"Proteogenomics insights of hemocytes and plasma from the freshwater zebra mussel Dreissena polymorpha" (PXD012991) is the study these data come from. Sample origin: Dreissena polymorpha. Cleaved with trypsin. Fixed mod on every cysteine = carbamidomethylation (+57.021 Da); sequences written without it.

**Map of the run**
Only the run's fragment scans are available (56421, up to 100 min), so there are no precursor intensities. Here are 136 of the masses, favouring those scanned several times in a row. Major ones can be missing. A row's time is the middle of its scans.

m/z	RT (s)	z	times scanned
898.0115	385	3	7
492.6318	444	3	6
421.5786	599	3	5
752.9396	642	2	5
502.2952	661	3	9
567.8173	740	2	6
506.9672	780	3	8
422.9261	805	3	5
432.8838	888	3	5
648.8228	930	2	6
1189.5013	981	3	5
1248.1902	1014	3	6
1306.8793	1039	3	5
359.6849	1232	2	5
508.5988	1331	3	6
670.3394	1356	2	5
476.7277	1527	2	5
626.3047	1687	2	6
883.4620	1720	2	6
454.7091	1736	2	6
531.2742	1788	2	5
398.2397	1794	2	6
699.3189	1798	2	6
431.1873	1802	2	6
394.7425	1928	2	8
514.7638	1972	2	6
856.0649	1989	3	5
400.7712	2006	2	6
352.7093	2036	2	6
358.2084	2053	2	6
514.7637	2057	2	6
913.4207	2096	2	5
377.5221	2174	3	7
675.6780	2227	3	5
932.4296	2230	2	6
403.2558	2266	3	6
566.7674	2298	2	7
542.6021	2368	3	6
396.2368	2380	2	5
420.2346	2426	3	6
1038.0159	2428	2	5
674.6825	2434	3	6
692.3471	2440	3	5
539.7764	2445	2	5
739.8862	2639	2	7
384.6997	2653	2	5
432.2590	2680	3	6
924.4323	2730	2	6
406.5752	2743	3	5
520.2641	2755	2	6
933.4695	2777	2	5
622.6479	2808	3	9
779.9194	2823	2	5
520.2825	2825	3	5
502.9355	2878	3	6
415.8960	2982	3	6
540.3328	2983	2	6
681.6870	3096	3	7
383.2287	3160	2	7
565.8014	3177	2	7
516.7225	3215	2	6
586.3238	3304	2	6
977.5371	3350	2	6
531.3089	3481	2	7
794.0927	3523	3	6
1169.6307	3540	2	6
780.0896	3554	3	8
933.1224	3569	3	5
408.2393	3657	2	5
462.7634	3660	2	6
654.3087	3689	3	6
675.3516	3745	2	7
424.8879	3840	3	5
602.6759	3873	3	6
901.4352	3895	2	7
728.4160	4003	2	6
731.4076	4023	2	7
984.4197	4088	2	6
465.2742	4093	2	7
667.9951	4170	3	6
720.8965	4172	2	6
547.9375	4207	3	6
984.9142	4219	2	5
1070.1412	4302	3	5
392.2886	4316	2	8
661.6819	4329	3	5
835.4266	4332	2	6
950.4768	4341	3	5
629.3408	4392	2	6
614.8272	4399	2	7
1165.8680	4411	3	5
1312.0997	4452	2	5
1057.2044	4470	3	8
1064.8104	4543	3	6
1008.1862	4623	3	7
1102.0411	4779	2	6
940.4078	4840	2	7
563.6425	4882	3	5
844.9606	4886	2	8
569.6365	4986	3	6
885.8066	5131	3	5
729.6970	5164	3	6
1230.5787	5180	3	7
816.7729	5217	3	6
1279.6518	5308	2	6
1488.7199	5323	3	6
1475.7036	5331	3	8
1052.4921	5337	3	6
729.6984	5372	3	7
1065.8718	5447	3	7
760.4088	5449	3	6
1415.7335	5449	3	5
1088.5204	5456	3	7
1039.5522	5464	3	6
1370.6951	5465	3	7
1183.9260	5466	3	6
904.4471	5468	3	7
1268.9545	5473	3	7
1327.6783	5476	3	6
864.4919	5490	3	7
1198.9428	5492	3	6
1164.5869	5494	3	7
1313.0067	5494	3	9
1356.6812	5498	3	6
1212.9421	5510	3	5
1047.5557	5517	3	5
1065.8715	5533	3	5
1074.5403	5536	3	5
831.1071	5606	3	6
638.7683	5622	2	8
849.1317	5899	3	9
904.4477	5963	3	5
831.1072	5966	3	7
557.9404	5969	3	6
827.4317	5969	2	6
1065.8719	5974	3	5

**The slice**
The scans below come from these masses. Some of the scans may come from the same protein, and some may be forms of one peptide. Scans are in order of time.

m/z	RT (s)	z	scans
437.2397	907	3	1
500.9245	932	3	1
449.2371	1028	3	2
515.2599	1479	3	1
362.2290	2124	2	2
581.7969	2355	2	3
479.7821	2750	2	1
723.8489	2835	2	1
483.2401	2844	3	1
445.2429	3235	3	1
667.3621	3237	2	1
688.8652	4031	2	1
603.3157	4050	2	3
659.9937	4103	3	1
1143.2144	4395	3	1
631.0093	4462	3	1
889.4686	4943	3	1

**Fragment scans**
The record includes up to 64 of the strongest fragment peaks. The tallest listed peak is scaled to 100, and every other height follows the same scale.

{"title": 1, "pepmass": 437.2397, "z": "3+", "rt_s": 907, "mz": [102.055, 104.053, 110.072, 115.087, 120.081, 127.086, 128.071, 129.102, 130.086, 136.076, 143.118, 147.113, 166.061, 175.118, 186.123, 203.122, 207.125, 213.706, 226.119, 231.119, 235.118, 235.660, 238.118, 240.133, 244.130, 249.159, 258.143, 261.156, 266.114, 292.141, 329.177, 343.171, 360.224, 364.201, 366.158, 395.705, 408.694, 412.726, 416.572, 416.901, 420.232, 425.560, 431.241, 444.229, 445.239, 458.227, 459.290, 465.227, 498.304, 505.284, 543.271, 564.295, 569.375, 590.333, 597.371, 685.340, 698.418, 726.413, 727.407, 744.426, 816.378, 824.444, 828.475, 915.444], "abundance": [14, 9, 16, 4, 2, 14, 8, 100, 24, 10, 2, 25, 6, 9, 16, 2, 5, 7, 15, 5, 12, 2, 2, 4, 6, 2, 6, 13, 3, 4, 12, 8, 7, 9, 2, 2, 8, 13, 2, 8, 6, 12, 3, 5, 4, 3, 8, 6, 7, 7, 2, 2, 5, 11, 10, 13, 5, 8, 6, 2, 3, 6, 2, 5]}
ID: not identified

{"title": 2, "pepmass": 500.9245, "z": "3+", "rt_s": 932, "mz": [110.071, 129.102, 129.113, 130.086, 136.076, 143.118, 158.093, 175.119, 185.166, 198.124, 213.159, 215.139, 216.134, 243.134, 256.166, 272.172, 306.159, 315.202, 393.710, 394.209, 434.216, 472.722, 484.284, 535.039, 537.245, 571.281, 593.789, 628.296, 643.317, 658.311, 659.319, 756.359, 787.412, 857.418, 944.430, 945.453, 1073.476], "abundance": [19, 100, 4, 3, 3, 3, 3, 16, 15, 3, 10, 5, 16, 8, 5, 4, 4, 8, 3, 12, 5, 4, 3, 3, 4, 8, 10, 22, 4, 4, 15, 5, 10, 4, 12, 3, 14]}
ID: SKVLESTQGHQMR - 0.99
Protein: Coactosin-like protein (DPMN_149713, A0A9D4J1C8)
Fragment ions: 628.30 [y(5)], 110.07 [immonium H], 175.12 [y(1)], 216.13 [b(2)], 185.17 [internal-VL-CO], 1073.48 [y(9)], 944.43 [y(8)], 593.79 [y(10)(2+)], 213.16 [internal-VL], 315.20 [b(3)], 571.28 [y(4)], 243.13 [internal-LE], 756.36 [y(6)], 434.22 [y(3)], 215.14 [internal-LE-CO], 857.42 [y(7)], 129.11 [immonium R], 472.72 [y(8)(2+)], 306.16 [y(2)], 537.25 [y(9)(2+)], 643.32 [y(11)(2+)], 158.09 [y(1)-NH3], 198.12 [b(2)-H2O]

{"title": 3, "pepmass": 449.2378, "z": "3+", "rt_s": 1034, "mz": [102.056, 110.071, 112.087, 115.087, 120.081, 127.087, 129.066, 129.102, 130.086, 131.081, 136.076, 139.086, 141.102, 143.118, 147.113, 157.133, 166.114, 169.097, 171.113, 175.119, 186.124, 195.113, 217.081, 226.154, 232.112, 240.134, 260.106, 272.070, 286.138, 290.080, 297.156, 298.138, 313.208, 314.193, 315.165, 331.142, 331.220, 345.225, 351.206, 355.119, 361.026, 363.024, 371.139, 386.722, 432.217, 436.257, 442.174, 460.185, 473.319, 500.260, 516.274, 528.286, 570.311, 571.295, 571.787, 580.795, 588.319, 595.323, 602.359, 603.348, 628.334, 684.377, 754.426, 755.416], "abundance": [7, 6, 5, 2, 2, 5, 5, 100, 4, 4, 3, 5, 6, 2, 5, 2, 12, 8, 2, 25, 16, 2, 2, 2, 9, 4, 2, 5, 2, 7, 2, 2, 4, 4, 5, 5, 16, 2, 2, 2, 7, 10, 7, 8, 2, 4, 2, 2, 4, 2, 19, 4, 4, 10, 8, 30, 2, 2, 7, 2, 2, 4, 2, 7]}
ID: GKECVAIAADRR - 0.99
Protein: Proteasome subunit beta (DPMN_057576, A0A9D4HEI1)
Fragment ions: 580.80 [y(10)(2+)], 175.12 [y(1)], 516.27 [y(9)(2+)], 186.12 [b(2)], 331.22 [y(2)], 166.11 [y(2)(2+)], 571.30 [y(5)-NH3], 232.11 [internal-CV-CO], 571.79 [y(10)-H2O(2+)], 169.10 [b(2)-NH3], 386.72 [y(7)(2+)], 102.06 [immonium E], 290.08 [internal-EC], 755.42 [y(7)-NH3], 331.14 [internal-CVA], 272.07 [internal-EC-H2O], 315.17 [b(3)], 112.09 [immonium R-NH3], 684.38 [y(6)-NH3], 436.26 [y(8)(2+)], 314.19 [y(2)-NH3], 570.31 [y(5)-H2O], 313.21 [y(2)-H2O], 260.11 [internal-CV], 351.21 [y(6)(2+)], 297.16 [b(3)-H2O], 460.19 [internal-ECVA], 143.12 [internal-VA-CO], 500.26 [y(4)-NH3], 298.14 [b(3)-NH3], 754.43 [y(7)-H2O], 588.32 [y(5)], 171.11 [internal-VA]

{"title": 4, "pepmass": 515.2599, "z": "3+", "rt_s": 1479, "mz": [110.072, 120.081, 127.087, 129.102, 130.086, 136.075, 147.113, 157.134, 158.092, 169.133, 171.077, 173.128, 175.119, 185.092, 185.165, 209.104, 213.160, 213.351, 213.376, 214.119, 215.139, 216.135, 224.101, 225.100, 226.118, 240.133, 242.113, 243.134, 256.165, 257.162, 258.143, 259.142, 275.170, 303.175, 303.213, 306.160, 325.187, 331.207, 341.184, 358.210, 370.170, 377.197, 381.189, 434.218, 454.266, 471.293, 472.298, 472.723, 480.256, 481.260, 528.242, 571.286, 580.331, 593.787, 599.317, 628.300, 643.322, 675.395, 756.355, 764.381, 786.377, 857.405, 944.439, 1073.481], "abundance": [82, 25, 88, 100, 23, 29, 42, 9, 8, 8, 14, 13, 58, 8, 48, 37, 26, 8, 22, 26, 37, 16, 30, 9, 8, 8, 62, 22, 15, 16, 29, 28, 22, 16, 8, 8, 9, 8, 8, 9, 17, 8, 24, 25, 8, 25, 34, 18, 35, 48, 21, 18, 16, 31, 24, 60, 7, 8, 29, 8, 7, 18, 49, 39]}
Compared with scan 2, this peptide measures about 43.01 Da heavier. The peaks in common include scan 2's y(5), y(6), y(7), y(8), y(8)(2+), y(9), y(10)(2+) and y(11)(2+). Shifted by that mass: scan 2's b(2) to 259.14, b(3) to 358.21.
ID: SK(+43.01)VLESTQGHQMR - 0.75 / (+43.01)-SKVLESTQGHQMR - 0.15
The peaks do not settle the modification site.
Protein: Coactosin-like protein (DPMN_149713, A0A9D4J1C8)
Fragment ions under the best match: 110.07 [immonium H], 242.11 [b(2)-NH3], 628.30 [y(5)], 175.12 [y(1)], 944.44 [y(8)], 1073.48 [y(9)], 593.79 [y(10)(2+)], 756.36 [y(6)], 259.14 [b(2)], 471.29 [b(4)], 434.22 [y(3)], 528.24 [y(9)-H2O(2+)], 857.41 [y(7)], 472.72 [y(8)(2+)], 370.17 [y(6)-NH3(2+)], 358.21 [b(3)], 306.16 [y(2)], 341.18 [b(3)-NH3], 158.09 [y(1)-NH3], 454.27 [b(4)-NH3], 643.32 [y(11)(2+)]

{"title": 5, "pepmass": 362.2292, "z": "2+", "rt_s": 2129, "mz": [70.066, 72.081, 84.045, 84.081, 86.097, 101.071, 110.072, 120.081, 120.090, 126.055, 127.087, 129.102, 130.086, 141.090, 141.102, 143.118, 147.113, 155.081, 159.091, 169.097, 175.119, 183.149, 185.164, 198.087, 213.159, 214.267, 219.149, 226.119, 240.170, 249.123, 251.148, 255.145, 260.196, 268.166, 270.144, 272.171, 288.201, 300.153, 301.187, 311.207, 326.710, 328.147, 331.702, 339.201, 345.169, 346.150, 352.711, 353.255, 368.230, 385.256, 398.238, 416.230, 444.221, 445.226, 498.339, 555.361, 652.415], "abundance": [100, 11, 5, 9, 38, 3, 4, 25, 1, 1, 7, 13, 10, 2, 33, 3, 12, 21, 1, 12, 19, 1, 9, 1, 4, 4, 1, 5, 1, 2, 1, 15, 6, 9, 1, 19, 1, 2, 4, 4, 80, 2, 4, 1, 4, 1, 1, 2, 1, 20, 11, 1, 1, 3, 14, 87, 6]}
ID: APVAPIR - 0.98
Protein: Uncharacterized protein (DPMN_076424, A0A9D3YK29)
Fragment ions: 70.07 [immonium P], 555.36 [y(5)], 326.71 [y(6)(2+)], 86.10 [immonium L/I], 141.10 [a(2)], 385.26 [y(3)], 175.12 [y(1)], 169.10 [b(2)], 72.08 [immonium V], 268.17 [b(3)], 652.42 [y(6)], 311.21 [a(4)], 368.23 [y(3)-NH3], 288.20 [y(2)], 240.17 [a(3)], 339.20 [b(4)]

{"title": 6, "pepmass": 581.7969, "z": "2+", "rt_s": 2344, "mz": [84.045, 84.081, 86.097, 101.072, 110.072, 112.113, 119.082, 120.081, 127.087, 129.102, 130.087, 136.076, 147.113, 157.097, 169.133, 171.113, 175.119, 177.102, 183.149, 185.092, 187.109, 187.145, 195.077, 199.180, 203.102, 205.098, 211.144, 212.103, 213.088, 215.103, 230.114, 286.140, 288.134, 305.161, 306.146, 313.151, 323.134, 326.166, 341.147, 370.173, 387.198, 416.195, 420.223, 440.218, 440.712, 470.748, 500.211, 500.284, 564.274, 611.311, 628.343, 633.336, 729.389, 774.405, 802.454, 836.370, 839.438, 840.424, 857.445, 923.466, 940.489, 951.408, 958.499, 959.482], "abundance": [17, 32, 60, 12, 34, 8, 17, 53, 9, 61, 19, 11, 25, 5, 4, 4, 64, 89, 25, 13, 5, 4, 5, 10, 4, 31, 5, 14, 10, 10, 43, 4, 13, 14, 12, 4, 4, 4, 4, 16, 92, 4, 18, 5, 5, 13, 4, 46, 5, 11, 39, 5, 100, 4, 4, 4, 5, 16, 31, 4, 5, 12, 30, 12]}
ID: GFTQTQLPDR - 0.99
Protein: Coactosin-like protein (DPMN_149713, A0A9D4J1C8)
Fragment ions: 729.39 [y(6)], 387.20 [y(3)], 177.10 [a(2)], 175.12 [y(1)], 86.10 [immonium L/I], 120.08 [immonium F], 500.28 [y(4)], 230.11 [internal-TQ], 628.34 [y(5)], 857.45 [y(7)], 205.10 [b(2)], 958.50 [y(8)], 183.15 [internal-LP-CO], 420.22 [y(7)-H2O(2+)], 84.05 [immonium Q-NH3], 370.17 [y(3)-NH3], 840.42 [y(7)-NH3], 212.10 [internal-TQ-H2O], 185.09 [internal-PD-CO], 288.13 [b(3)-H2O], 470.75 [y(8)-H2O(2+)], 101.07 [immonium Q], 306.15 [b(3)], 611.31 [y(5)-NH3], 213.09 [internal-PD], 839.44 [y(7)-H2O], 940.49 [y(8)-H2O], 211.14 [internal-LP], 416.20 [b(4)-H2O]

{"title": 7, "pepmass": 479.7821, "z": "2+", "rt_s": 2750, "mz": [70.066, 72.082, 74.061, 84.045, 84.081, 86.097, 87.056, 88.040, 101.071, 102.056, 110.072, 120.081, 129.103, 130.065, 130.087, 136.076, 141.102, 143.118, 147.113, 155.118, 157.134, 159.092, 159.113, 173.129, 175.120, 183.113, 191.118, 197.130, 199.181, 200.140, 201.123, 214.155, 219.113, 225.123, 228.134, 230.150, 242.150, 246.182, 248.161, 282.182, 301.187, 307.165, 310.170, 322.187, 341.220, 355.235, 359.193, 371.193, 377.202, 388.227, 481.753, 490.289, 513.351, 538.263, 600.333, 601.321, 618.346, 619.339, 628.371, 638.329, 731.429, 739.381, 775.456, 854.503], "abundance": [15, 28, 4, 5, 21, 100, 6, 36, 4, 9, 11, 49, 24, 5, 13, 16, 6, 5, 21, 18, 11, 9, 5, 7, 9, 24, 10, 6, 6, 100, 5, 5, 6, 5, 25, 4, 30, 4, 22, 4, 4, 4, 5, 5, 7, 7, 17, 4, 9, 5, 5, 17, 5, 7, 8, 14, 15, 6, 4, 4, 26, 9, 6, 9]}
ID: NLIQIETK - 0.99
Protein: Nucleoplasmin core domain-containing protein (DPMN_165307, A0A9D4F0C9)
Fragment ions: 200.14 [a(2)], 86.10 [immonium L/I], 242.15 [internal-IQ], 731.43 [y(6)], 228.13 [b(2)], 129.10 [y(1)-H2O], 248.16 [y(2)], 147.11 [y(1)], 84.08 [immonium K-NH3], 490.29 [y(4)], 359.19 [y(3)-H2O], 618.35 [y(5)], 601.32 [y(5)-NH3], 130.09 [y(1)-NH3], 377.20 [y(3)], 102.06 [immonium E], 600.33 [y(5)-H2O], 355.24 [internal-LIQ], 341.22 [b(3)], 87.06 [a(1)], 214.16 [internal-IQ-CO], 84.05 [immonium E-H2O], 371.19 [internal-QIE], 230.15 [y(2)-H2O], 101.07 [immonium Q], 74.06 [immonium T]

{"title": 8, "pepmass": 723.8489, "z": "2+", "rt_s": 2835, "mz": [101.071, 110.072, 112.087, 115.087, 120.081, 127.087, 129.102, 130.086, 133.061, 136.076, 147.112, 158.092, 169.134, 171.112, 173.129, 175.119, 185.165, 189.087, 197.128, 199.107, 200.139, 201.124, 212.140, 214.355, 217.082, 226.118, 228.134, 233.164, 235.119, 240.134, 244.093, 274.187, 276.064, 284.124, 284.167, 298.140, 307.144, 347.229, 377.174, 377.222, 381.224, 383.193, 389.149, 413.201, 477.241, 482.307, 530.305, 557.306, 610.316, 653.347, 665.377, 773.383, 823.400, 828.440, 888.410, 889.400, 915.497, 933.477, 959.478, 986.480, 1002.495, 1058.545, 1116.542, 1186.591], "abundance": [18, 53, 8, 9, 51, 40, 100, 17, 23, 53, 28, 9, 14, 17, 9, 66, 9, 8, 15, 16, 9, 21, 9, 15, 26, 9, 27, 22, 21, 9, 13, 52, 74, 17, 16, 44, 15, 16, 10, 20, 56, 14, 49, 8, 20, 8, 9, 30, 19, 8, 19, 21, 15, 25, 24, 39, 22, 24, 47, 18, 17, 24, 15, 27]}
ID: DCLVMYGVQPHK - 0.99
Protein: Caspase family p20 domain-containing protein (DPMN_114959, A0A9D4KL35)
Fragment ions: 129.10 [y(1)-H2O], 276.06 [b(2)], 381.22 [y(3)], 110.07 [immonium H], 136.08 [immonium Y], 389.15 [b(3)], 959.48 [y(8)], 147.11 [y(1)], 828.44 [y(7)], 1058.55 [y(9)], 665.38 [y(6)], 101.07 [immonium Q], 130.09 [y(1)-NH3]

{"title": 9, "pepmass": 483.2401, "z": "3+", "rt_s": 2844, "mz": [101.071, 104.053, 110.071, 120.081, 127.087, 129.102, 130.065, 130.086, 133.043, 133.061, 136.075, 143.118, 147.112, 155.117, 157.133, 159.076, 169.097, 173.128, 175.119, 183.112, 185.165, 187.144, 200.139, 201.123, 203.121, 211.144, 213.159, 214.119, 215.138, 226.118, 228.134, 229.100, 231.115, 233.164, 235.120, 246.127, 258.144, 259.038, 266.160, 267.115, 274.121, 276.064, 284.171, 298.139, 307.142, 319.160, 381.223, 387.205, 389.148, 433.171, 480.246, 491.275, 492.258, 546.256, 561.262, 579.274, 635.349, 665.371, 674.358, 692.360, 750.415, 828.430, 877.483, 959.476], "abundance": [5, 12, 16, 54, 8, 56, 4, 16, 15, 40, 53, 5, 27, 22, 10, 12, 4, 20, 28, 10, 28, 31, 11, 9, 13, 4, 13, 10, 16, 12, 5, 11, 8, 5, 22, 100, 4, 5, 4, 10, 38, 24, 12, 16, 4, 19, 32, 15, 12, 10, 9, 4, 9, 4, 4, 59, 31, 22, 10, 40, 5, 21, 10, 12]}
ID: DCLVMYGVQPHK selected as M+1 - 0.90
Protein: Caspase family p20 domain-containing protein (DPMN_114959, A0A9D4KL35)
Fragment ions: 129.10 [y(1)-H2O], 136.08 [immonium Y], 381.22 [y(3)], 147.11 [y(1)], 276.06 [b(2)], 665.37 [y(6)], 828.43 [y(7)], 110.07 [immonium H], 130.09 [y(1)-NH3], 133.04 [immonium C(cam)], 104.05 [immonium M], 959.48 [y(8)], 389.15 [b(3)], 284.17 [y(2)], 492.26 [y(4)-NH3], 101.07 [immonium Q], 491.28 [y(4)-H2O], 266.16 [y(2)-H2O]

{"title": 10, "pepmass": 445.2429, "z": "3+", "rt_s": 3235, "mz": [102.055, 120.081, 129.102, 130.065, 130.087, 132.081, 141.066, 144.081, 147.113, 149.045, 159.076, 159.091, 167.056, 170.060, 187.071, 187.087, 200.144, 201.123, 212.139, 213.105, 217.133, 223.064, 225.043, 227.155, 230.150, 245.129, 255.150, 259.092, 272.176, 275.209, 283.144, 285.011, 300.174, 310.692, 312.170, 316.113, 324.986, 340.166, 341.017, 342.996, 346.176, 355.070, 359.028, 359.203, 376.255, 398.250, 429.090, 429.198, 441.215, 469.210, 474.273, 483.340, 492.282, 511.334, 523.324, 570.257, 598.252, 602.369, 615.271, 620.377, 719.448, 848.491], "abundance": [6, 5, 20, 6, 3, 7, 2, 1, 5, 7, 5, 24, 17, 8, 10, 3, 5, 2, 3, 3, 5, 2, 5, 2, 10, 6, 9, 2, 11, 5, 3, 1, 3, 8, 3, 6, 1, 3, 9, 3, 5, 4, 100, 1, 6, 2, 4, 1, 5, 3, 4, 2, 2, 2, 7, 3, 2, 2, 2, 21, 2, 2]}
ID: WLGEEVPFTKK - 0.99
Protein: Coactosin-like protein (DPMN_149713, A0A9D4J1C8)
Fragment ions: 159.09 [immonium W], 620.38 [y(5)], 129.10 [y(1)-H2O], 272.18 [a(2)], 310.69 [y(5)(2+)], 523.32 [y(4)], 316.11 [internal-GEE], 376.26 [y(3)], 102.06 [immonium E], 275.21 [y(2)], 147.11 [y(1)], 346.18 [internal-PFT], 120.08 [immonium F], 474.27 [internal-PFTK], 300.17 [b(2)], 130.09 [y(1)-NH3], 602.37 [y(5)-H2O], 719.45 [y(6)], 848.49 [y(7)], 615.27 [b(5)], 429.20 [internal-LGEE]

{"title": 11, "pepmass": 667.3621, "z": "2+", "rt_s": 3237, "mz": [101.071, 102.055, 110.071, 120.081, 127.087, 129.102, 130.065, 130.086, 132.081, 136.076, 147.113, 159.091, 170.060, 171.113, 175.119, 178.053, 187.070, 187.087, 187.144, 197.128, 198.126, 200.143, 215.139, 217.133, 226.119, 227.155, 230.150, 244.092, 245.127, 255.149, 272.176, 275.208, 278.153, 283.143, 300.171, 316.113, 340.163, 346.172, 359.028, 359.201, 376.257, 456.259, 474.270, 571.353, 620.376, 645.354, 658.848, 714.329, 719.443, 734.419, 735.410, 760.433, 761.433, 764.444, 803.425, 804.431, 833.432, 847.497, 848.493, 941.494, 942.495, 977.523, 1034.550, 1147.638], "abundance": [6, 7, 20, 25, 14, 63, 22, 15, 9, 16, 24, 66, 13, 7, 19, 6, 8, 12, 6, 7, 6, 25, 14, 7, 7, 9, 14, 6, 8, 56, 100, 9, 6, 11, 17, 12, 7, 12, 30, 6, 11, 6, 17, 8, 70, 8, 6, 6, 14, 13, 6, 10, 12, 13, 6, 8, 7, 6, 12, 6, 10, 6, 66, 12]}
Same neutral mass as scan 10, at another charge and at about the same time. The peaks in common include that scan's b(2), y(1), y(2), y(3), y(5), y(6) and y(7).
ID: WLGEEVPFTKK - 0.99
Protein: Coactosin-like protein (DPMN_149713, A0A9D4J1C8)
Fragment ions: 272.18 [a(2)], 620.38 [y(5)], 1034.55 [y(9)], 159.09 [immonium W], 129.10 [y(1)-H2O], 120.08 [immonium F], 147.11 [y(1)], 474.27 [internal-PFTK], 300.17 [b(2)], 130.09 [y(1)-NH3], 230.15 [internal-TK], 719.44 [y(6)], 1147.64 [y(10)], 848.49 [y(7)], 316.11 [internal-GEE], 376.26 [y(3)], 275.21 [y(2)], 187.07 [internal-GE], 245.13 [internal-PF], 217.13 [internal-PF-CO], 102.06 [immonium E], 197.13 [internal-VP], 171.11 [internal-LG], 658.85 [p-NH3(2+)], 977.52 [y(8)]

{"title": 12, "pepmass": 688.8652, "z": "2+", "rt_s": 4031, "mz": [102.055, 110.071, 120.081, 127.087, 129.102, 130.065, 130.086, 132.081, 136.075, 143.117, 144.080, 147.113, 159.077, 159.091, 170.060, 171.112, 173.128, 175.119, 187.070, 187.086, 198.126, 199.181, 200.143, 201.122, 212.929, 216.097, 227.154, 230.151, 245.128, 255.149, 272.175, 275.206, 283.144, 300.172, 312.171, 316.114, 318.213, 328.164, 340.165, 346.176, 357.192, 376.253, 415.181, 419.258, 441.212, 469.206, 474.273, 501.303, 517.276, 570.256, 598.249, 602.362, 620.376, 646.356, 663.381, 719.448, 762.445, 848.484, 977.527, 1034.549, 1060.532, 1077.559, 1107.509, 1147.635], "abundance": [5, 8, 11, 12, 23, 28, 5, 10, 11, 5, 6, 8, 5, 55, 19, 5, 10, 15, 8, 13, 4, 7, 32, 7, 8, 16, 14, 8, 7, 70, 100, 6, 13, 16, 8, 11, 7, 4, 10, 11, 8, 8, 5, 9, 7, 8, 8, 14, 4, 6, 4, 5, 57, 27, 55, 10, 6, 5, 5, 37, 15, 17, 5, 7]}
Relative to scan 11, this peptide measures about 43.01 Da heavier. Recurring here: scan 11's b(2) and y(1). Moved by the same mass: scan 11's y(2) to 318.21, y(3) to 419.26, y(5) to 663.38, y(6) to 762.45, y(9) to 1077.56.
ID: WLGEEVPFTK(+43.01)K - 0.85 / something else - 0.15
Protein: Coactosin-like protein (DPMN_149713, A0A9D4J1C8)
Fragment ions: 272.18 [a(2)], 159.09 [immonium W], 663.38 [y(5)], 646.36 [y(5)-NH3], 129.10 [y(1)-H2O], 1077.56 [y(9)], 300.17 [b(2)], 1060.53 [y(9)-NH3], 316.11 [internal-GEE], 346.18 [internal-PFT], 120.08 [immonium F], 419.26 [y(3)], 357.19 [b(3)], 147.11 [y(1)], 318.21 [y(2)], 762.45 [y(6)], 130.09 [y(1)-NH3], 102.06 [immonium E], 415.18 [internal-GEEV], 517.28 [internal-PFTK(+43.01)], 328.16 [internal-PFT-H2O]

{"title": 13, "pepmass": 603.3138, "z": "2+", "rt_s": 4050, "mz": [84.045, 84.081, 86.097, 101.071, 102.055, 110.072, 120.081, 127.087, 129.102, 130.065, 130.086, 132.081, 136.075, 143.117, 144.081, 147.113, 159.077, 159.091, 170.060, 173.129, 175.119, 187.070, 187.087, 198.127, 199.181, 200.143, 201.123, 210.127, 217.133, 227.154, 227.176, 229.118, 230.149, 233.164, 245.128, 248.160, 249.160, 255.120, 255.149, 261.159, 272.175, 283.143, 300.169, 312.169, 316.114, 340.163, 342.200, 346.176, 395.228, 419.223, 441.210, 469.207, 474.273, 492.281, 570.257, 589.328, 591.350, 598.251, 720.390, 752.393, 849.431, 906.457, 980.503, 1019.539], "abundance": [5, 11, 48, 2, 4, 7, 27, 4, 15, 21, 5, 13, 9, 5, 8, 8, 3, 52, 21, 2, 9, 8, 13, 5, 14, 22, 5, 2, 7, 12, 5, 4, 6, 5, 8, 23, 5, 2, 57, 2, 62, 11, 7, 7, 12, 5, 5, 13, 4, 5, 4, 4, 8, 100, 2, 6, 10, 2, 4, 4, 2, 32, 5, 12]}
Compared with scan 10, the neutral mass is about 128.09 Da lighter. Recurring here: that scan's b(2) and y(1). Moved by the same mass: scan 10's y(3) to 248.16 (y(2) here), y(4) to 395.23 (y(3) here), y(5) to 492.28 (y(4) here), y(6) to 591.35 (y(5) here), y(7) to 720.39 (y(6) here).
ID: WLGEEVPFTK - 0.99
Protein: Coactosin-like protein (DPMN_149713, A0A9D4J1C8)
Fragment ions: 492.28 [y(4)], 272.18 [a(2)], 159.09 [immonium W], 86.10 [immonium L/I], 906.46 [y(8)], 120.08 [immonium F], 248.16 [y(2)], 129.10 [y(1)-H2O], 346.18 [internal-PFT], 1019.54 [y(9)], 316.11 [internal-GEE], 84.08 [immonium K-NH3], 591.35 [y(5)], 474.27 [y(4)-H2O], 245.13 [internal-PF], 147.11 [y(1)], 187.07 [internal-GE], 217.13 [internal-PF-CO], 300.17 [b(2)], 230.15 [y(2)-H2O], 130.09 [y(1)-NH3], 84.05 [immonium E-H2O], 201.12 [internal-EV-CO], 720.39 [y(6)], 229.12 [internal-EV], 395.23 [y(3)], 102.06 [immonium E], 159.08 [internal-GE-CO], 849.43 [y(7)]

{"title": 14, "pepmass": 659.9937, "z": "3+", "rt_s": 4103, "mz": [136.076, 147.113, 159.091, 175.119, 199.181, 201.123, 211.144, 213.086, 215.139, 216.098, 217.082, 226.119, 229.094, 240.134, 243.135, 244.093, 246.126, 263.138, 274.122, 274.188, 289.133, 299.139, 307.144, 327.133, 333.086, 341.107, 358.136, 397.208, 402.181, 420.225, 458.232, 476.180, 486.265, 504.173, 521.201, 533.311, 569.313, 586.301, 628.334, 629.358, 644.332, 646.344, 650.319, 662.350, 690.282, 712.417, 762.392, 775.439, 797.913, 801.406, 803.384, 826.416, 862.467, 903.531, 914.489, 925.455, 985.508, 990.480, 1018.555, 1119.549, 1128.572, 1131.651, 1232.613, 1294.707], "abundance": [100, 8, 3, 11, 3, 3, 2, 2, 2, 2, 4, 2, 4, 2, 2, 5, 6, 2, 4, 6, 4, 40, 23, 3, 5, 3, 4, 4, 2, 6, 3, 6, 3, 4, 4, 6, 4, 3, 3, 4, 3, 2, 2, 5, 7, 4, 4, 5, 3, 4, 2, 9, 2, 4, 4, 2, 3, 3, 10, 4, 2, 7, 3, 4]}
ID: YYGGNEYIDKIELLCK - 0.99
Protein: Serine hydroxymethyltransferase (DPMN_026357, A0A9D4RE75)
Fragment ions: 136.08 [immonium Y], 299.14 [a(2)], 307.14 [y(2)], 1018.56 [y(8)], 826.42 [y(14)(2+)], 147.11 [y(1)], 1131.65 [y(9)], 420.23 [y(3)], 246.13 [internal-LC-CO], 533.31 [y(4)], 662.35 [y(5)], 244.09 [internal-NE], 775.44 [y(6)], 903.53 [y(7)], 1294.71 [y(10)], 274.12 [internal-LC], 358.14 [internal-GGNE], 289.13 [y(2)-H2O], 229.09 [internal-GGN], 327.13 [b(2)], 644.33 [y(5)-H2O], 797.91 [y(13)(2+)], 216.10 [internal-NE-CO], 215.14 [internal-IE-CO], 243.14 [internal-IE]

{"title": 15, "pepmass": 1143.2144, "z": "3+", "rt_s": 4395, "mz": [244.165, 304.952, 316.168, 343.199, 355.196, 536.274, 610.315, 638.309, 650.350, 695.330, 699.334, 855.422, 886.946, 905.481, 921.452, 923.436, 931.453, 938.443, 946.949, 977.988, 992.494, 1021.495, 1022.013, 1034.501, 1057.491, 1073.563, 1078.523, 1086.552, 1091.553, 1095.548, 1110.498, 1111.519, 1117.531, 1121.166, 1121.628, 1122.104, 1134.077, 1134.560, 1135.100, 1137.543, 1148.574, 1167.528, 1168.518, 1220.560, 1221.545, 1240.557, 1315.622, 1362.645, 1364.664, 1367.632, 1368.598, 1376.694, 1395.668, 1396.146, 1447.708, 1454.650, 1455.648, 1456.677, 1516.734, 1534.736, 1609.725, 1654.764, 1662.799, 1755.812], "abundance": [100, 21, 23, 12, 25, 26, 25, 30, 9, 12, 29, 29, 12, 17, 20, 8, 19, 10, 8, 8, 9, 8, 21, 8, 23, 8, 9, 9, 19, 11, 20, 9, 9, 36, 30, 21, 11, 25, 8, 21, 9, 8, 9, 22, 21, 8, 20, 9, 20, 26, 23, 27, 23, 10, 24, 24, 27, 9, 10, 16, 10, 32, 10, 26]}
ID: not identified

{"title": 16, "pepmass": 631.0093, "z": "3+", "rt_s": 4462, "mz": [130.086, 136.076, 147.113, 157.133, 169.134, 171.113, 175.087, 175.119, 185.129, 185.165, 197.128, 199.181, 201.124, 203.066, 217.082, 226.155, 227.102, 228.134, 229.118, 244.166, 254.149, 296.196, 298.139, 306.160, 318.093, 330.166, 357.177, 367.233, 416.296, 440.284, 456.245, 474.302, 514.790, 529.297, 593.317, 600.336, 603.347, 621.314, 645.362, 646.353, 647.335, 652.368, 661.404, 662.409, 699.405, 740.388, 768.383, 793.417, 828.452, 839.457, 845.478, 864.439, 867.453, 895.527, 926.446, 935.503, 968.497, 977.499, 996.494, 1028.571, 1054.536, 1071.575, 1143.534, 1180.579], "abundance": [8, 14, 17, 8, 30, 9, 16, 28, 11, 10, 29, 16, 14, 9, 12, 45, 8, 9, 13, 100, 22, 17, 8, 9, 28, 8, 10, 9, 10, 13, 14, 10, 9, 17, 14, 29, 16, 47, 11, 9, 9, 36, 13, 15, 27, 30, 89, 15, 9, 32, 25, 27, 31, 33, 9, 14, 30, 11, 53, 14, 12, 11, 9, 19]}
ID: RFGPYFVEPVVAGLDPK - 0.99
Protein: Proteasome subunit beta (DPMN_057576, A0A9D4HEI1)
Fragment ions: 244.17 [y(2)], 768.38 [b(6)], 996.49 [b(8)], 621.31 [b(5)], 226.16 [y(2)-H2O], 895.53 [y(9)], 839.46 [a(7)], 867.45 [b(7)], 740.39 [a(6)], 968.50 [a(8)], 600.34 [y(6)], 699.41 [y(7)], 864.44 [b(16)-NH3(2+)], 147.11 [y(1)], 529.30 [y(5)], 296.20 [internal-PVV], 136.08 [immonium Y], 593.32 [a(5)], 357.18 [internal-AGLD], 228.13 [internal-VAG], 367.23 [internal-PVVA], 130.09 [y(1)-NH3]

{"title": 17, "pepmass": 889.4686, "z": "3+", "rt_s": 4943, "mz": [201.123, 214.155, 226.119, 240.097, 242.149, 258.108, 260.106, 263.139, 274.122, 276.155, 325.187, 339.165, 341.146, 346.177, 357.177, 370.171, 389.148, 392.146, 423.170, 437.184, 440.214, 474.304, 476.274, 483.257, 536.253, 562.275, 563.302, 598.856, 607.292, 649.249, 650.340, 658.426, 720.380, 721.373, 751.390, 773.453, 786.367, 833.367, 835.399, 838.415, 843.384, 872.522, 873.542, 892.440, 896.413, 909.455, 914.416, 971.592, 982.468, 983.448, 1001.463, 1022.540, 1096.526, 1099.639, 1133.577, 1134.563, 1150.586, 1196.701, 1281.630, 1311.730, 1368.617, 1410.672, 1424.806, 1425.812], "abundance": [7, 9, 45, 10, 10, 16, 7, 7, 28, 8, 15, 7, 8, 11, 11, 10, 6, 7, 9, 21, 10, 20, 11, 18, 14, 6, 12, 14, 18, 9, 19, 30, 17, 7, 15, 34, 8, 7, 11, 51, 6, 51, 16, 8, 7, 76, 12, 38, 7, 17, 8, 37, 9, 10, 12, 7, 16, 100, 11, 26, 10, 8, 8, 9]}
ID: SGPQISSEGASIQIDPQVVDAISLVR - 0.99
Protein: Coactosin-like protein (DPMN_149713, A0A9D4J1C8)
Fragment ions: 1196.70 [y(11)], 872.52 [y(8)], 971.59 [y(9)], 773.45 [y(7)], 658.43 [y(6)], 1311.73 [y(12)], 474.30 [y(4)], 483.26 [b(5)], 983.45 [b(11)-H2O], 258.11 [internal-EGA], 325.19 [internal-PQV], 598.86 [y(11)(2+)], 914.42 [b(10)], 357.18 [internal-QID], 240.10 [internal-EGA-H2O], 370.17 [b(4)], 440.21 [internal-DPQV], 1099.64 [y(10)], 1096.53 [b(12)-H2O], 1425.81 [y(13) M+1], 1424.81 [y(13)], 1001.46 [b(11)], 341.15 [internal-DPQ], 786.37 [b(8)], 896.41 [b(10)-H2O], 843.38 [b(9)]

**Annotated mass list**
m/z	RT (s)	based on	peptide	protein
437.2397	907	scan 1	unknown	-
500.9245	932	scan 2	SKVLESTQGHQMR	Coactosin-like protein (A0A9D4J1C8)
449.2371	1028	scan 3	GKECVAIAADRR	Proteasome subunit beta (A0A9D4HEI1)
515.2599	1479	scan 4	SK(+43.01)VLESTQGHQMR (site uncertain)	Coactosin-like protein (A0A9D4J1C8)
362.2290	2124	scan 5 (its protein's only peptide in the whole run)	APVAPIR	Uncharacterized protein (A0A9D3YK29) (rests on one peptide)
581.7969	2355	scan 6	GFTQTQLPDR	Coactosin-like protein (A0A9D4J1C8)
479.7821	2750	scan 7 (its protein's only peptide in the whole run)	NLIQIETK	Nucleoplasmin core domain-containing protein (A0A9D4F0C9) (rests on one peptide)
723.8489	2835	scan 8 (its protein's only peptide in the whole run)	DCLVMYGVQPHK	Caspase family p20 domain-containing protein (A0A9D4KL35) (rests on one peptide)
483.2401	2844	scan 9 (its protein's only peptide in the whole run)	DCLVMYGVQPHK selected as M+1	Caspase family p20 domain-containing protein (A0A9D4KL35) (rests on one peptide)
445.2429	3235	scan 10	WLGEEVPFTKK	Coactosin-like protein (A0A9D4J1C8)
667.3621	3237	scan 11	WLGEEVPFTKK	Coactosin-like protein (A0A9D4J1C8)
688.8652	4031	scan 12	WLGEEVPFTK(+43.01)K	Coactosin-like protein (A0A9D4J1C8)
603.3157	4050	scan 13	WLGEEVPFTK	Coactosin-like protein (A0A9D4J1C8)
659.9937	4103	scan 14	YYGGNEYIDKIELLCK	Serine hydroxymethyltransferase (A0A9D4RE75)
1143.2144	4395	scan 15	unknown	-
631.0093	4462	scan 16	RFGPYFVEPVVAGLDPK	Proteasome subunit beta (A0A9D4HEI1)
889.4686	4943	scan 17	SGPQISSEGASIQIDPQVVDAISLVR	Coactosin-like protein (A0A9D4J1C8)

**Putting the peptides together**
- Scans 2, 4, 6, 10, 11, 12, 13 and 17: 5 peptides of Coactosin-like protein (DPMN_149713, A0A9D4J1C8). These scans cover residues 87-97, 143-165 and 171-196 of its 323 residues.
- Scans 3 and 16: 2 peptides of Proteasome subunit beta (DPMN_057576, A0A9D4HEI1). These scans cover residues 16-27 and 99-115 of its 205 residues.